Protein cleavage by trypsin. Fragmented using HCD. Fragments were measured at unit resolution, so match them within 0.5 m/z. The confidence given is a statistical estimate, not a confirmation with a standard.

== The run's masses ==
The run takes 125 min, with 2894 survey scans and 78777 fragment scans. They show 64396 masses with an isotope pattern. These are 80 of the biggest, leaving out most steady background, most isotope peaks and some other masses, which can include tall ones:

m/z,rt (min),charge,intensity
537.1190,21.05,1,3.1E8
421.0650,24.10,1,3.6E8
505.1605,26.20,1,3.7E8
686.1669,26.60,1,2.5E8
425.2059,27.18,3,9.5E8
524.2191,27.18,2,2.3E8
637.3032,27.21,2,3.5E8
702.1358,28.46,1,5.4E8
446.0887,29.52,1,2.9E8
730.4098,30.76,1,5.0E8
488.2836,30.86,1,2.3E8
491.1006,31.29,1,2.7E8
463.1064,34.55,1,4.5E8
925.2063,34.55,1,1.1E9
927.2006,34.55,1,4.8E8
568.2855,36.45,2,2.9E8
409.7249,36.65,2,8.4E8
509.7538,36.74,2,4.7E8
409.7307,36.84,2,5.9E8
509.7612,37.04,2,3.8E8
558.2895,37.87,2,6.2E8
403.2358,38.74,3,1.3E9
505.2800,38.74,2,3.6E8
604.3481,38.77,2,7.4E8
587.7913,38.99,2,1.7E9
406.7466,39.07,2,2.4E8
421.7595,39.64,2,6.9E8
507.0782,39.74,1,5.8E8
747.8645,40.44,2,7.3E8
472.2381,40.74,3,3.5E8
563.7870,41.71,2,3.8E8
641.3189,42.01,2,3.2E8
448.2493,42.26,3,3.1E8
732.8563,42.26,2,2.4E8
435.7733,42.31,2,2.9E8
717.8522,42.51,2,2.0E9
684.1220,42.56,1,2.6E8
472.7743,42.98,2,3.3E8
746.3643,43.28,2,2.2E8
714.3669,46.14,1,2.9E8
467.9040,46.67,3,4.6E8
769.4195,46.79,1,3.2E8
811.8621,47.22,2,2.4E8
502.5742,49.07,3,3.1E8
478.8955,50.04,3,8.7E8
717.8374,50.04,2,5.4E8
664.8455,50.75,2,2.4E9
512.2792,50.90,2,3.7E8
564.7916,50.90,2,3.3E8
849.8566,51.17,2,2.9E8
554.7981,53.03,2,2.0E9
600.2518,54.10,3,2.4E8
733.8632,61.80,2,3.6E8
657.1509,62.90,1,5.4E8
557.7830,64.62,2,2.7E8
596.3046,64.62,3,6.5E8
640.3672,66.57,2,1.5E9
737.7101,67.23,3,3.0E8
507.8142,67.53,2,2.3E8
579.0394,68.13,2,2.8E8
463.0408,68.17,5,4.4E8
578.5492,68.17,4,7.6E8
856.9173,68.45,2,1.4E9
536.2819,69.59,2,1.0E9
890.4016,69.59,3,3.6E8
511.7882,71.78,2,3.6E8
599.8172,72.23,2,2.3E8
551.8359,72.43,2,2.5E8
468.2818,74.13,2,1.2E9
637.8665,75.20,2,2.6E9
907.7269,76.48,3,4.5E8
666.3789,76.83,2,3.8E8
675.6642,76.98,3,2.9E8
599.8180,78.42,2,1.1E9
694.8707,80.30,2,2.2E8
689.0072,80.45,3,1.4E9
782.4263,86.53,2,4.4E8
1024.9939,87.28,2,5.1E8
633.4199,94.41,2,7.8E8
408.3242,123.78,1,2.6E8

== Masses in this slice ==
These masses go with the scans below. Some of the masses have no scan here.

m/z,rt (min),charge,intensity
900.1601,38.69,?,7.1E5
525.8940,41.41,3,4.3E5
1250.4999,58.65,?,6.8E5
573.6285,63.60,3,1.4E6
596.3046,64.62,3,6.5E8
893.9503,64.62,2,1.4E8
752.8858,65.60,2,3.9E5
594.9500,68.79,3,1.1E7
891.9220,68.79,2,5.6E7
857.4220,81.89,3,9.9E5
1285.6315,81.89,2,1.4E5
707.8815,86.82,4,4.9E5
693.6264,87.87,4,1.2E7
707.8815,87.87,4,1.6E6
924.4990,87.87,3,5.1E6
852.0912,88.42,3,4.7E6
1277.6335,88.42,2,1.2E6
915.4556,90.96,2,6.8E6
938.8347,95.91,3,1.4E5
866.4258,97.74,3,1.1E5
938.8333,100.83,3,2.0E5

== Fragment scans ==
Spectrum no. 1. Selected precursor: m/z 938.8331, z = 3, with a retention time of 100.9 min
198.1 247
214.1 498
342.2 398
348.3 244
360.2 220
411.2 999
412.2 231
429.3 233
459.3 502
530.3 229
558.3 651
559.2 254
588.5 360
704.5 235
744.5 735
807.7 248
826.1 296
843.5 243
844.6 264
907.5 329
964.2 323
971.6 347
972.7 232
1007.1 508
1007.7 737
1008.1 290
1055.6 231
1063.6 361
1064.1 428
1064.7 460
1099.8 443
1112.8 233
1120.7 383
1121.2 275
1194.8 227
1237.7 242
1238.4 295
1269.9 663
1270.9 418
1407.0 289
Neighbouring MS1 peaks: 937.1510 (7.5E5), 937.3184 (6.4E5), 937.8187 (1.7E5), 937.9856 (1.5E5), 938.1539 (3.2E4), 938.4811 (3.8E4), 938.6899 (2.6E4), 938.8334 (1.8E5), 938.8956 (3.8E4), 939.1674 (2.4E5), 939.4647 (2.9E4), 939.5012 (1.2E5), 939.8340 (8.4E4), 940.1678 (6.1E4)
Annotated peaks: no assignments
Candidates: unidentified

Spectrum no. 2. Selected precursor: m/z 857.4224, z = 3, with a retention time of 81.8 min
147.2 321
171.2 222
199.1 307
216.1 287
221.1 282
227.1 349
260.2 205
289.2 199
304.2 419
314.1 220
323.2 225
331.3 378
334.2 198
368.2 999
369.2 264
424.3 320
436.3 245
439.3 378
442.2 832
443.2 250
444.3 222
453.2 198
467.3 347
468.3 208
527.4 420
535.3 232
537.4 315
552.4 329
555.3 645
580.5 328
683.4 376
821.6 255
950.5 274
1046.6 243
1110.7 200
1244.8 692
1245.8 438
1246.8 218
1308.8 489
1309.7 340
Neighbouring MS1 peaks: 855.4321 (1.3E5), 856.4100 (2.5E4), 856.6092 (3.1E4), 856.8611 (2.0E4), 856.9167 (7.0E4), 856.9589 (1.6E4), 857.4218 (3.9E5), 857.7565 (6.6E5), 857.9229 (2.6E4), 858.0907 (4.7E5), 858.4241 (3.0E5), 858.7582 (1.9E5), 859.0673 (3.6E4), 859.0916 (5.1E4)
Annotated peaks: 147.2 y1, 260.2 y2, 331.3 y3, 821.6 y7, 950.5 y8, 1110.7 y9, 1308.8 y11, 221.1 b2, 368.2 b3, 467.3 b4, 580.5 b5, 439.3 a4, 552.4 a5, 369.2 b3 isotope, 1309.7 y11 isotope
Candidates:
#1 YGFVLPESQIQPTC(+57.02)EETM(+15.99)LAIK (firm)

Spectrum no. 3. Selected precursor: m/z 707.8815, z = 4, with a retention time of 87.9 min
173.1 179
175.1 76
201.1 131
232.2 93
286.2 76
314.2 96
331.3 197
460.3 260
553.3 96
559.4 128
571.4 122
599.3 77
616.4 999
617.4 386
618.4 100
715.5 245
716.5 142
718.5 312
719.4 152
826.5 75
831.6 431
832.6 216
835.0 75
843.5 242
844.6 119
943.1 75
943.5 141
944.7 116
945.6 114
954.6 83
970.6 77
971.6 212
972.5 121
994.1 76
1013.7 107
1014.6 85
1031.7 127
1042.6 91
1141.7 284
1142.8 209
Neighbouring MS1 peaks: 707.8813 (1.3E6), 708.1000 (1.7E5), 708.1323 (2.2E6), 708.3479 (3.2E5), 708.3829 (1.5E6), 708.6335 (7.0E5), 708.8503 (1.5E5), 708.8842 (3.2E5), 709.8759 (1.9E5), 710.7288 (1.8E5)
Annotated peaks: 175.1 y1, 232.2 y2, 331.3 y3, 460.3 y4, 559.4 y5, 616.4 y6, 715.5 y7, 843.5 y8, 971.6 y9, 1141.7 y11, 943.1 y17++, 571.4 b5, 286.2 b5++, 718.5 b6, 831.6 b7, 1031.7 b9, 314.2 y3-NH3, 599.3 y6-NH3, 826.5 y8-NH3, 954.6 y9-NH3, 553.3 b5-H2O, 1013.7 b9-H2O, 617.4 y6 isotope, 716.5 y7 isotope, 719.4 b6 isotope, 832.6 b7 isotope, 972.5 y9 isotope, 1142.8 y11 isotope
Candidates:
#1 (+57.02)-KGIQSFLLSIYNEHGIQQVGVEVGR (fair)

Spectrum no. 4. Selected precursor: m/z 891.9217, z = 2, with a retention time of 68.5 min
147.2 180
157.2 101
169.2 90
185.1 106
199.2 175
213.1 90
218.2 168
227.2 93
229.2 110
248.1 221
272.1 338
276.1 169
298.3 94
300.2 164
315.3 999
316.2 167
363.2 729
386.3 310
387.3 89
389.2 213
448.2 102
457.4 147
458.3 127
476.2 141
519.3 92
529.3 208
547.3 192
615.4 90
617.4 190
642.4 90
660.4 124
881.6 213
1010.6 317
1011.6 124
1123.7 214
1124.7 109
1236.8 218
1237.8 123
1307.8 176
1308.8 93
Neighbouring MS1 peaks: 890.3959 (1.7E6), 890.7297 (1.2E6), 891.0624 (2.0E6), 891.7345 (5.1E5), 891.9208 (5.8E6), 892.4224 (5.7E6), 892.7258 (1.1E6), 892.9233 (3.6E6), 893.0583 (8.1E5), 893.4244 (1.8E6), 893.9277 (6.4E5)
Annotated peaks: 147.2 y1, 218.2 y2, 315.3 y3, 386.3 y4, 457.4 y5, 617.4 y6, 881.6 y8, 1010.6 y9, 1123.7 y10, 1236.8 y11, 1307.8 y12, 248.1 b2, 363.2 b3, 476.2 b4, 547.3 b5, 660.4 b6, 298.3 y3-NH3, 529.3 b5-H2O, 642.4 b6-H2O, 448.2 a4, 519.3 a5, 387.3 y4 isotope, 1011.6 y9 isotope, 1124.7 y10 isotope, 1237.8 y11 isotope, 1308.8 y12 isotope
Candidates:
#1 SC(+57.02)DLALLETYC(+57.02)AAPAK (firm)

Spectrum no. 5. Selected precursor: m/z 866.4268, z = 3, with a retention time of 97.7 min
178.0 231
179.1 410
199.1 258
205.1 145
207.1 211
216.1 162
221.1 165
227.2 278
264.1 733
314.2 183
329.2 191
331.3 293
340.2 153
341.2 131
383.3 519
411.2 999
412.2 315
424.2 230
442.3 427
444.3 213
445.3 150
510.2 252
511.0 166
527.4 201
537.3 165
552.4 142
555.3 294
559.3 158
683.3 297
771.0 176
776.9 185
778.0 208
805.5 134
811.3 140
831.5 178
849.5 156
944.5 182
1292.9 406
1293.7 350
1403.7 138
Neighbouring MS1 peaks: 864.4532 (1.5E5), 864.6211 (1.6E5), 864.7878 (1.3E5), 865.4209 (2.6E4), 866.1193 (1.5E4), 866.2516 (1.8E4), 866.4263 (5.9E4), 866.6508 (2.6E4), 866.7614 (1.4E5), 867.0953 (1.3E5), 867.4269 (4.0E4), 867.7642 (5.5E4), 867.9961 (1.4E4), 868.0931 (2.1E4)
Annotated peaks: 331.3 y3, 444.3 y4, 805.5 y7, 207.1 b1, 264.1 b2, 411.2 b3, 510.2 b4, 849.5 b7, 314.2 y3-NH3, 179.1 a1, 383.3 a3, 831.5 y14++ or b7-H2O, 412.2 b3 isotope
Candidates:
#1 (+43.01)-YGFVLPESQIQPTC(+57.02)EETMLAIK (tentative)

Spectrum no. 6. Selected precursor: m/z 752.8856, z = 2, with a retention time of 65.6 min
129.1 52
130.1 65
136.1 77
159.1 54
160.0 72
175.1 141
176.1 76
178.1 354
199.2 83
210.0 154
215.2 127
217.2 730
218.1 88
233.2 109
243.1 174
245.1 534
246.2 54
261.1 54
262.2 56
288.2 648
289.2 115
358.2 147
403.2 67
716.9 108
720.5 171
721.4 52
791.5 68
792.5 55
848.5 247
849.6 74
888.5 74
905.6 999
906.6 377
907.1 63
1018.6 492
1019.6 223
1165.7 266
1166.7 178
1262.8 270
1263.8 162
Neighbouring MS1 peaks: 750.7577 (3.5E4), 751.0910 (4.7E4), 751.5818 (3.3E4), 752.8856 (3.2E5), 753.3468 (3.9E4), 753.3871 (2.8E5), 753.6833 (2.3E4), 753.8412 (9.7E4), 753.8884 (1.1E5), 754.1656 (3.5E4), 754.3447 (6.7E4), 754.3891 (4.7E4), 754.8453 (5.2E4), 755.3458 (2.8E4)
Annotated peaks: 175.1 y1, 288.2 y2, 720.5 y6, 791.5 y7, 848.5 y8, 905.6 y9, 1018.6 y10, 1165.7 y11, 1262.8 y12, 243.1 b2, 888.5 y9-NH3, 215.2 a2, 721.4 y6 isotope, 849.6 y8 isotope, 906.6 y9 isotope, 1019.6 y10 isotope, 1166.7 y11 isotope, 1263.8 y12 isotope
Candidates:
#1 IEPFLGGASTEDLR (firm)

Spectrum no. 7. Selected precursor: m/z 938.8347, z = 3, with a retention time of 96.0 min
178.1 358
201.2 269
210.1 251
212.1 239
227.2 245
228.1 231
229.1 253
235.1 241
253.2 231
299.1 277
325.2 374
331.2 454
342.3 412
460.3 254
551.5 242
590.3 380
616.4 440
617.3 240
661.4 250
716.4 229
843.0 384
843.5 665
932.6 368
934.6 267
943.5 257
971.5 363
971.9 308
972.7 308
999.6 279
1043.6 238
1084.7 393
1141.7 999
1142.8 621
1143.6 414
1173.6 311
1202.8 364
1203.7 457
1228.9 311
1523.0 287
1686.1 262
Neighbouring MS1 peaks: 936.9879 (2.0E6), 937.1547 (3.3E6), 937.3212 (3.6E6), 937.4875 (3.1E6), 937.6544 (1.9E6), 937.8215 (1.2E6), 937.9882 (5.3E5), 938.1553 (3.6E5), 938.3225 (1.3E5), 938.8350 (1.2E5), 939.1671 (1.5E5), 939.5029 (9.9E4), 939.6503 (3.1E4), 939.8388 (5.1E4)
Annotated peaks: 331.2 y3, 460.3 y4, 616.4 y6, 843.5 y8, 971.5 y9, 1084.7 y10, 1141.7 y11, 843.0 y15++, 229.1 b2, 342.3 b3, 212.1 b2-NH3, 325.2 b3-NH3, 201.2 a2, 999.6 y18++ or b9-H2O, 1142.8 y11 isotope
Candidates:
#1 (+43.01)-KGIQSFLLSIYNEHGIQQVGVEVGR (tentative)

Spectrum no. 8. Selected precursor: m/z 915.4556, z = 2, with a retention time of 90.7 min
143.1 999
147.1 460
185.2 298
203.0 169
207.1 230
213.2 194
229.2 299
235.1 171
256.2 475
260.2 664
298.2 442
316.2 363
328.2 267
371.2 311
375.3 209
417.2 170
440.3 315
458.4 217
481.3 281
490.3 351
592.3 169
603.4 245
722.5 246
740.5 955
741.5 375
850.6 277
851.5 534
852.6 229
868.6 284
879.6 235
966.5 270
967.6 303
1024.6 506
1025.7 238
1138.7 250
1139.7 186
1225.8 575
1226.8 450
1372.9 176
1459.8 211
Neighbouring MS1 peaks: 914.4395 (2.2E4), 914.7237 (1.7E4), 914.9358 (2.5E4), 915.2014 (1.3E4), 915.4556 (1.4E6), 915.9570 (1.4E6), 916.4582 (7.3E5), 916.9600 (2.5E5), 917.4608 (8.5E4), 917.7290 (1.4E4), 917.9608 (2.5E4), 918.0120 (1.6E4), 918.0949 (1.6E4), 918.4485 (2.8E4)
Annotated peaks: 147.1 y1, 260.2 y2, 375.3 y3, 490.3 y4, 603.4 y5, 740.5 y6, 868.6 y7, 967.6 y8, 1024.6 y9, 1138.7 y10, 1225.8 y11, 1372.9 y12, 1459.8 y13, 143.1 b1, 256.2 b2, 371.2 b3, 458.4 b4, 440.3 b4-H2O, 741.5 y6 isotope, 1025.7 y9 isotope, 1139.7 y10 isotope, 1226.8 y11 isotope
Candidates:
#1 (+43.01)-VLDSFSNGVQHLDDLK (good)

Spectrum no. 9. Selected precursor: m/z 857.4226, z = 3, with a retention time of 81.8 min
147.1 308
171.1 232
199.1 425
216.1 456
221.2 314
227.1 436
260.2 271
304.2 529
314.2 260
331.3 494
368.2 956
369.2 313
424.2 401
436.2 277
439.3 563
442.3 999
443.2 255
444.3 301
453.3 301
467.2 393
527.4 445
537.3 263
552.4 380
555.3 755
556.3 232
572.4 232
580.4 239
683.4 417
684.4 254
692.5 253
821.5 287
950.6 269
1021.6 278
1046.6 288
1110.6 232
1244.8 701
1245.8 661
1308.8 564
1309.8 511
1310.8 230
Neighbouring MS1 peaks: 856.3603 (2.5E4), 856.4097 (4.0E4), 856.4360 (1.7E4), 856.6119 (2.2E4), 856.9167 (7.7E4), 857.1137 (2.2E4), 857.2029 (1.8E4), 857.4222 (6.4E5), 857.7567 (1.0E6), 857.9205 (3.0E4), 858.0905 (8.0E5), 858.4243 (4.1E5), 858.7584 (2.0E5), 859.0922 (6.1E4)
Same precursor as scan 2 and at about the same time. Shared peaks include that scan's b5, y1, y2, y3, y7, y8, y9 and y11.
Annotated peaks: 147.1 y1, 260.2 y2, 331.3 y3, 444.3 y4, 692.5 y6, 821.5 y7, 950.6 y8, 1110.6 y9, 1308.8 y11, 221.2 b2, 368.2 b3, 467.2 b4, 580.4 b5, 1021.6 b9, 314.2 y3-NH3, 369.2 b3 isotope, 1309.8 y11 isotope
Candidates:
#1 YGFVLPESQIQPTC(+57.02)EETM(+15.99)LAIK (firm)

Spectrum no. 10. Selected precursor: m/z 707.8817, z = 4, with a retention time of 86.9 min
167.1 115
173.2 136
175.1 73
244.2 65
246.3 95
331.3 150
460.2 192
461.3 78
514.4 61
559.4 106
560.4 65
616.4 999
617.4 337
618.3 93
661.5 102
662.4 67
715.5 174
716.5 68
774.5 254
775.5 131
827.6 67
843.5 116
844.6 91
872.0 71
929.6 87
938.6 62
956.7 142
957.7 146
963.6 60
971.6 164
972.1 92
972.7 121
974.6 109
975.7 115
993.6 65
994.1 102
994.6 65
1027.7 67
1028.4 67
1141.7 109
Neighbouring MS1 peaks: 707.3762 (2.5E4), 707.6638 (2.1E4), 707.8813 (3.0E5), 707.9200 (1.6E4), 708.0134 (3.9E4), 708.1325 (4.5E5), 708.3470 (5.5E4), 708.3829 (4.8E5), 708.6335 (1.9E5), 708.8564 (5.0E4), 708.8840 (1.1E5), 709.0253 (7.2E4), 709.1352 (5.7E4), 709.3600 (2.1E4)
Annotated peaks: 175.1 y1, 331.3 y3, 460.2 y4, 559.4 y5, 616.4 y6, 715.5 y7, 843.5 y8, 971.6 y9, 1141.7 y11, 1028.4 y18++, 514.4 b5, 661.5 b6, 774.5 b7, 974.6 b9, 929.6 b16++, 993.6 b17++, 957.7 b9-NH3, 461.3 y4 isotope, 617.4 y6 isotope, 716.5 y7 isotope, 775.5 b7 isotope
Candidates:
#1 KGIQSFLLSIYNEH(+57.02)GIQQVGVEVGR (tentative)
#2 KGIQSFLLSIYNE(+57.02)HGIQQVGVEVGR (speculative)
The doubt is over which residue is modified.

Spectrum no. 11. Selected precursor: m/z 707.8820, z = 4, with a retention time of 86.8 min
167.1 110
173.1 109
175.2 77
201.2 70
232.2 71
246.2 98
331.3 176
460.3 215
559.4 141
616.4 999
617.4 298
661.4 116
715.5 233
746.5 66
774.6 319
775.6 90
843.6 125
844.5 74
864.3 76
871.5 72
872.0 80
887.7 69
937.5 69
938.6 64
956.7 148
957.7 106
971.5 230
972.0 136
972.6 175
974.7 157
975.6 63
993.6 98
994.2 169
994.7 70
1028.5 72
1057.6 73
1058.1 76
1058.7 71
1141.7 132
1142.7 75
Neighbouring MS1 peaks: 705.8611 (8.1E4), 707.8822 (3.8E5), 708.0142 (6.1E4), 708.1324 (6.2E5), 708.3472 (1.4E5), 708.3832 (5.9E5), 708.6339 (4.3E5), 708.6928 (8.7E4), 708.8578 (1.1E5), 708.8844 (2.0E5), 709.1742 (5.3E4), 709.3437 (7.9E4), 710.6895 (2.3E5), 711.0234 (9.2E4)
Annotated peaks: 175.2 y1, 232.2 y2, 331.3 y3, 460.3 y4, 559.4 y5, 616.4 y6, 715.5 y7, 843.6 y8, 1141.7 y11, 871.5 y15++, 1028.5 y18++, 661.4 b6, 774.6 b7, 887.7 b8, 974.7 b9, 993.6 b17++, 1057.6 b18++, 956.7 b9-H2O, 746.5 a7, 971.5 y9 or y17++, 617.4 y6 isotope, 775.6 b7 isotope, 975.6 b9 isotope, 1142.7 y11 isotope
Candidates:
#1 KGIQSFLLSIYNEH(+57.02)GIQQVGVEVGR (tentative)
#2 KGIQSFLLSIYNE(+57.02)HGIQQVGVEVGR (speculative)
The doubt is over which residue is modified.

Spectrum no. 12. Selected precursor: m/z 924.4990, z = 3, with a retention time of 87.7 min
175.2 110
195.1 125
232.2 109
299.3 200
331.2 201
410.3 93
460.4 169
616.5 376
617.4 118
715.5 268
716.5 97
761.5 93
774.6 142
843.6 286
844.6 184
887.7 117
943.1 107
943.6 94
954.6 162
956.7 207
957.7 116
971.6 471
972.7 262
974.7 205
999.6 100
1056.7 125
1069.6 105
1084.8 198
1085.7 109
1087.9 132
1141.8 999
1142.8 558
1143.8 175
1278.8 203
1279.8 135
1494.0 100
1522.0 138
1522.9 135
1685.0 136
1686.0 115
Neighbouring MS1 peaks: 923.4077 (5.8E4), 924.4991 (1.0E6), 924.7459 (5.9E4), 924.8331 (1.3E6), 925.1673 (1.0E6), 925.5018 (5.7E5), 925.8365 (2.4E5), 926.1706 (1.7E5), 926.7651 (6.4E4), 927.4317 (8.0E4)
Annotated peaks: 175.2 y1, 232.2 y2, 460.4 y4, 616.5 y6, 715.5 y7, 843.6 y8, 971.6 y9, 1084.8 y10, 1141.8 y11, 1278.8 y12, 1522.0 y14, 761.5 y14++, 1685.0 y15, 943.1 y17++, 999.6 y18++, 299.3 b3, 774.6 b7, 887.7 b8, 974.7 b9, 1087.9 b10, 1494.0 b13, 954.6 y9-NH3, 331.2 y3 or b6++, 1069.6 b19-H2O++ or b10-H2O, 617.4 y6 isotope, 716.5 y7 isotope, 972.7 y9 isotope, 1085.7 y10 isotope, 1142.8 y11 isotope, 1279.8 y12 isotope, 1522.9 y14 isotope, 1686.0 y15 isotope
Candidates:
#1 KGIQSFLLSIYNEHGIQQVGVEVGR (firm)

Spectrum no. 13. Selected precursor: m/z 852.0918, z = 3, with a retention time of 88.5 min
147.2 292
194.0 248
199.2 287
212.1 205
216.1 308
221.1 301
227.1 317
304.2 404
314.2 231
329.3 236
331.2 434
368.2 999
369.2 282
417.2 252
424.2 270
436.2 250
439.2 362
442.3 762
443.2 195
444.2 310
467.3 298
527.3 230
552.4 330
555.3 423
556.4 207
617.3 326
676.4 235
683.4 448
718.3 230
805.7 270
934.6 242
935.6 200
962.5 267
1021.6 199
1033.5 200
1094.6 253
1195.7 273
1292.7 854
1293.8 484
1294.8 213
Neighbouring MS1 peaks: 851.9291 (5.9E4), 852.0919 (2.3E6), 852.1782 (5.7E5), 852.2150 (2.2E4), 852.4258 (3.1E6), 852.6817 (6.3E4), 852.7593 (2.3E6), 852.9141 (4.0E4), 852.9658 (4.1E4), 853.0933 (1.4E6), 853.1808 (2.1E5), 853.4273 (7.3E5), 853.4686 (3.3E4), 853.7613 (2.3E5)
Against scan 2, the neutral mass is about 15.99 Da lighter. The peaks in common include scan 2's b2, b3, b4, y1 and y3. Shifted by that mass: that scan's y7 to 805.7, y8 to 934.6, y9 to 1094.6, y11 to 1292.7.
Annotated peaks: 147.2 y1, 331.2 y3, 444.2 y4, 676.4 y6, 805.7 y7, 934.6 y8, 1094.6 y9, 1195.7 y10, 1292.7 y11, 221.1 b2, 368.2 b3, 467.3 b4, 1021.6 b9, 314.2 y3-NH3, 369.2 b3 isotope, 1293.8 y11 isotope
Candidates:
#1 YGFVLPESQIQPTC(+57.02)EETMLAIK (firm)

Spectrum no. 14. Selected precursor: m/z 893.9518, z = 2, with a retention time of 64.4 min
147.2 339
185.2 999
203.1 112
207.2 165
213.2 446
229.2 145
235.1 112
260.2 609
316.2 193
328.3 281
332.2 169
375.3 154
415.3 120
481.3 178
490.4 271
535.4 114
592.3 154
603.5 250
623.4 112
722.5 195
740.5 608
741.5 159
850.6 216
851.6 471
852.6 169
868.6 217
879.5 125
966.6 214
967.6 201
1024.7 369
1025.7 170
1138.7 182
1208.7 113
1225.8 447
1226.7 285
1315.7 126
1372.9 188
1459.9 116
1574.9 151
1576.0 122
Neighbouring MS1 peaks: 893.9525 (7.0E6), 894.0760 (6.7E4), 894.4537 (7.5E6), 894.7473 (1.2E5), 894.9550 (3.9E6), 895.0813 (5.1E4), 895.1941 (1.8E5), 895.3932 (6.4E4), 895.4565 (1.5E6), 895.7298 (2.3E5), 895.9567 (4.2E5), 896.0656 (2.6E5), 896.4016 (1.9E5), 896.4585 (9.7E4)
Relative to scan 8, this peptide measures about 43.01 Da lighter. The peaks in common include scan 8's y6, y7, y8, y9, y10, y11, y12 and y13. Moved by the same mass: that scan's b2 to 213.2, b3 to 328.3, b4 to 415.3.
Annotated peaks: 147.2 y1, 260.2 y2, 375.3 y3, 490.4 y4, 603.5 y5, 740.5 y6, 868.6 y7, 967.6 y8, 1024.7 y9, 1138.7 y10, 1225.8 y11, 1372.9 y12, 1459.9 y13, 1574.9 y14, 213.2 b2, 328.3 b3, 415.3 b4, 722.5 y6-H2O, 850.6 y7-H2O, 851.6 y7-NH3, 1208.7 y11-NH3, 185.2 a2, 741.5 y6 isotope, 852.6 y7-NH3 isotope, 1025.7 y9 isotope, 1226.7 y11 isotope, 1576.0 y14 isotope
Candidates:
#1 VLDSFSNGVQHLDDLK (firm)

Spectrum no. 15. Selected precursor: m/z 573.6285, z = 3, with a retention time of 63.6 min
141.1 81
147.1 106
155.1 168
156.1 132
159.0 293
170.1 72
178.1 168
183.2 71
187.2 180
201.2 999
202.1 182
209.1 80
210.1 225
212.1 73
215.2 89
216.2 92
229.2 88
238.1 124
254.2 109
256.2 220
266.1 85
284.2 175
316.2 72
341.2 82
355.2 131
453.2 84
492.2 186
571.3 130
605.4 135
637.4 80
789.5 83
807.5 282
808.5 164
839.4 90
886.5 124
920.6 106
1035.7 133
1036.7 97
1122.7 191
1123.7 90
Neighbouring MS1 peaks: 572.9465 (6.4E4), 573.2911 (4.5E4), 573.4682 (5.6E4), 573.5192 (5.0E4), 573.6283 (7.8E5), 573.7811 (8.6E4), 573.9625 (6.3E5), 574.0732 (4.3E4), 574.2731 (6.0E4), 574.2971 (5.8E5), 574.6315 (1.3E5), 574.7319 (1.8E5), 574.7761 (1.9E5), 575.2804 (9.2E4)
Annotated peaks: 147.1 y1, 284.2 y2, 355.2 y3, 178.1 y3++, 492.2 y4, 605.4 y5, 807.5 y7, 920.6 y8, 1035.7 y9, 1122.7 y10, 229.2 b2, 789.5 y7-H2O, 212.1 b2-NH3, 201.2 a2, 808.5 y7 isotope, 1036.7 y9 isotope, 1123.7 y10 isotope
Candidates:
#1 DLPGTLSDLSDLHAHK (firm)

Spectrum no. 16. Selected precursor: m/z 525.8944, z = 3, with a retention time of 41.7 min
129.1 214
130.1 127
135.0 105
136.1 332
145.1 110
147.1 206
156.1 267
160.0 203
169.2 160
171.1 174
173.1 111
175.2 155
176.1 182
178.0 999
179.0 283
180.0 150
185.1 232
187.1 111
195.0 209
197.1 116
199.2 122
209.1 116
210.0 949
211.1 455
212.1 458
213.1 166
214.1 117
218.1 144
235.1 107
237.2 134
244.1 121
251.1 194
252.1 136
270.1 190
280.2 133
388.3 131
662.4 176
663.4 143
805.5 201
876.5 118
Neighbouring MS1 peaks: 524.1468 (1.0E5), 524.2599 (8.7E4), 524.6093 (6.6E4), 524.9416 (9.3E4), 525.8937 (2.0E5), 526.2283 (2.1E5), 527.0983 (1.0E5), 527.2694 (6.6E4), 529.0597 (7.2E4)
Annotated peaks: 156.1 y1, 270.1 y3, 805.5 y8, 145.1 b2, 244.1 b3, 136.1 imm(Y)
Candidates:
#1 SGVYQHVSGEMMGGH (good)

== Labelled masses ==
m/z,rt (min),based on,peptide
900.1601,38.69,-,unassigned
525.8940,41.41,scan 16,SGVYQHVSGEMMGGH
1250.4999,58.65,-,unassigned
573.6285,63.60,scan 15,DLPGTLSDLSDLHAHK
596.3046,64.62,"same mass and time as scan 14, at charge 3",VLDSFSNGVQHLDDLK
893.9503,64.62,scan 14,VLDSFSNGVQHLDDLK
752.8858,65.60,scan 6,IEPFLGGASTEDLR
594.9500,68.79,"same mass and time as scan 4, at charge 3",SC(+57.02)DLALLETYC(+57.02)AAPAK
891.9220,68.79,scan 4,SC(+57.02)DLALLETYC(+57.02)AAPAK
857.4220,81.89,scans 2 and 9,YGFVLPESQIQPTC(+57.02)EETM(+15.99)LAIK
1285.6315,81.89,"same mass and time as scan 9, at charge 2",YGFVLPESQIQPTC(+57.02)EETM(+15.99)LAIK
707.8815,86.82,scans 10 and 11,KGIQSFLLSIYNEH(+57.02)GIQQVGVEVGR (uncertain)
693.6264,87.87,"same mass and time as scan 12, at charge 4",KGIQSFLLSIYNEHGIQQVGVEVGR
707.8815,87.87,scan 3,(+57.02)-KGIQSFLLSIYNEHGIQQVGVEVGR (uncertain)
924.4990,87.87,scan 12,KGIQSFLLSIYNEHGIQQVGVEVGR
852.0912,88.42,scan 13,YGFVLPESQIQPTC(+57.02)EETMLAIK
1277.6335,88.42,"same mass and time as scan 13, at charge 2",YGFVLPESQIQPTC(+57.02)EETMLAIK
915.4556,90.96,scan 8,(+43.01)-VLDSFSNGVQHLDDLK
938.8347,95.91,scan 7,(+43.01)-KGIQSFLLSIYNEHGIQQVGVEVGR (only a guess)
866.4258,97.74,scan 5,(+43.01)-YGFVLPESQIQPTC(+57.02)EETMLAIK (only a guess)
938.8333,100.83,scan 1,unassigned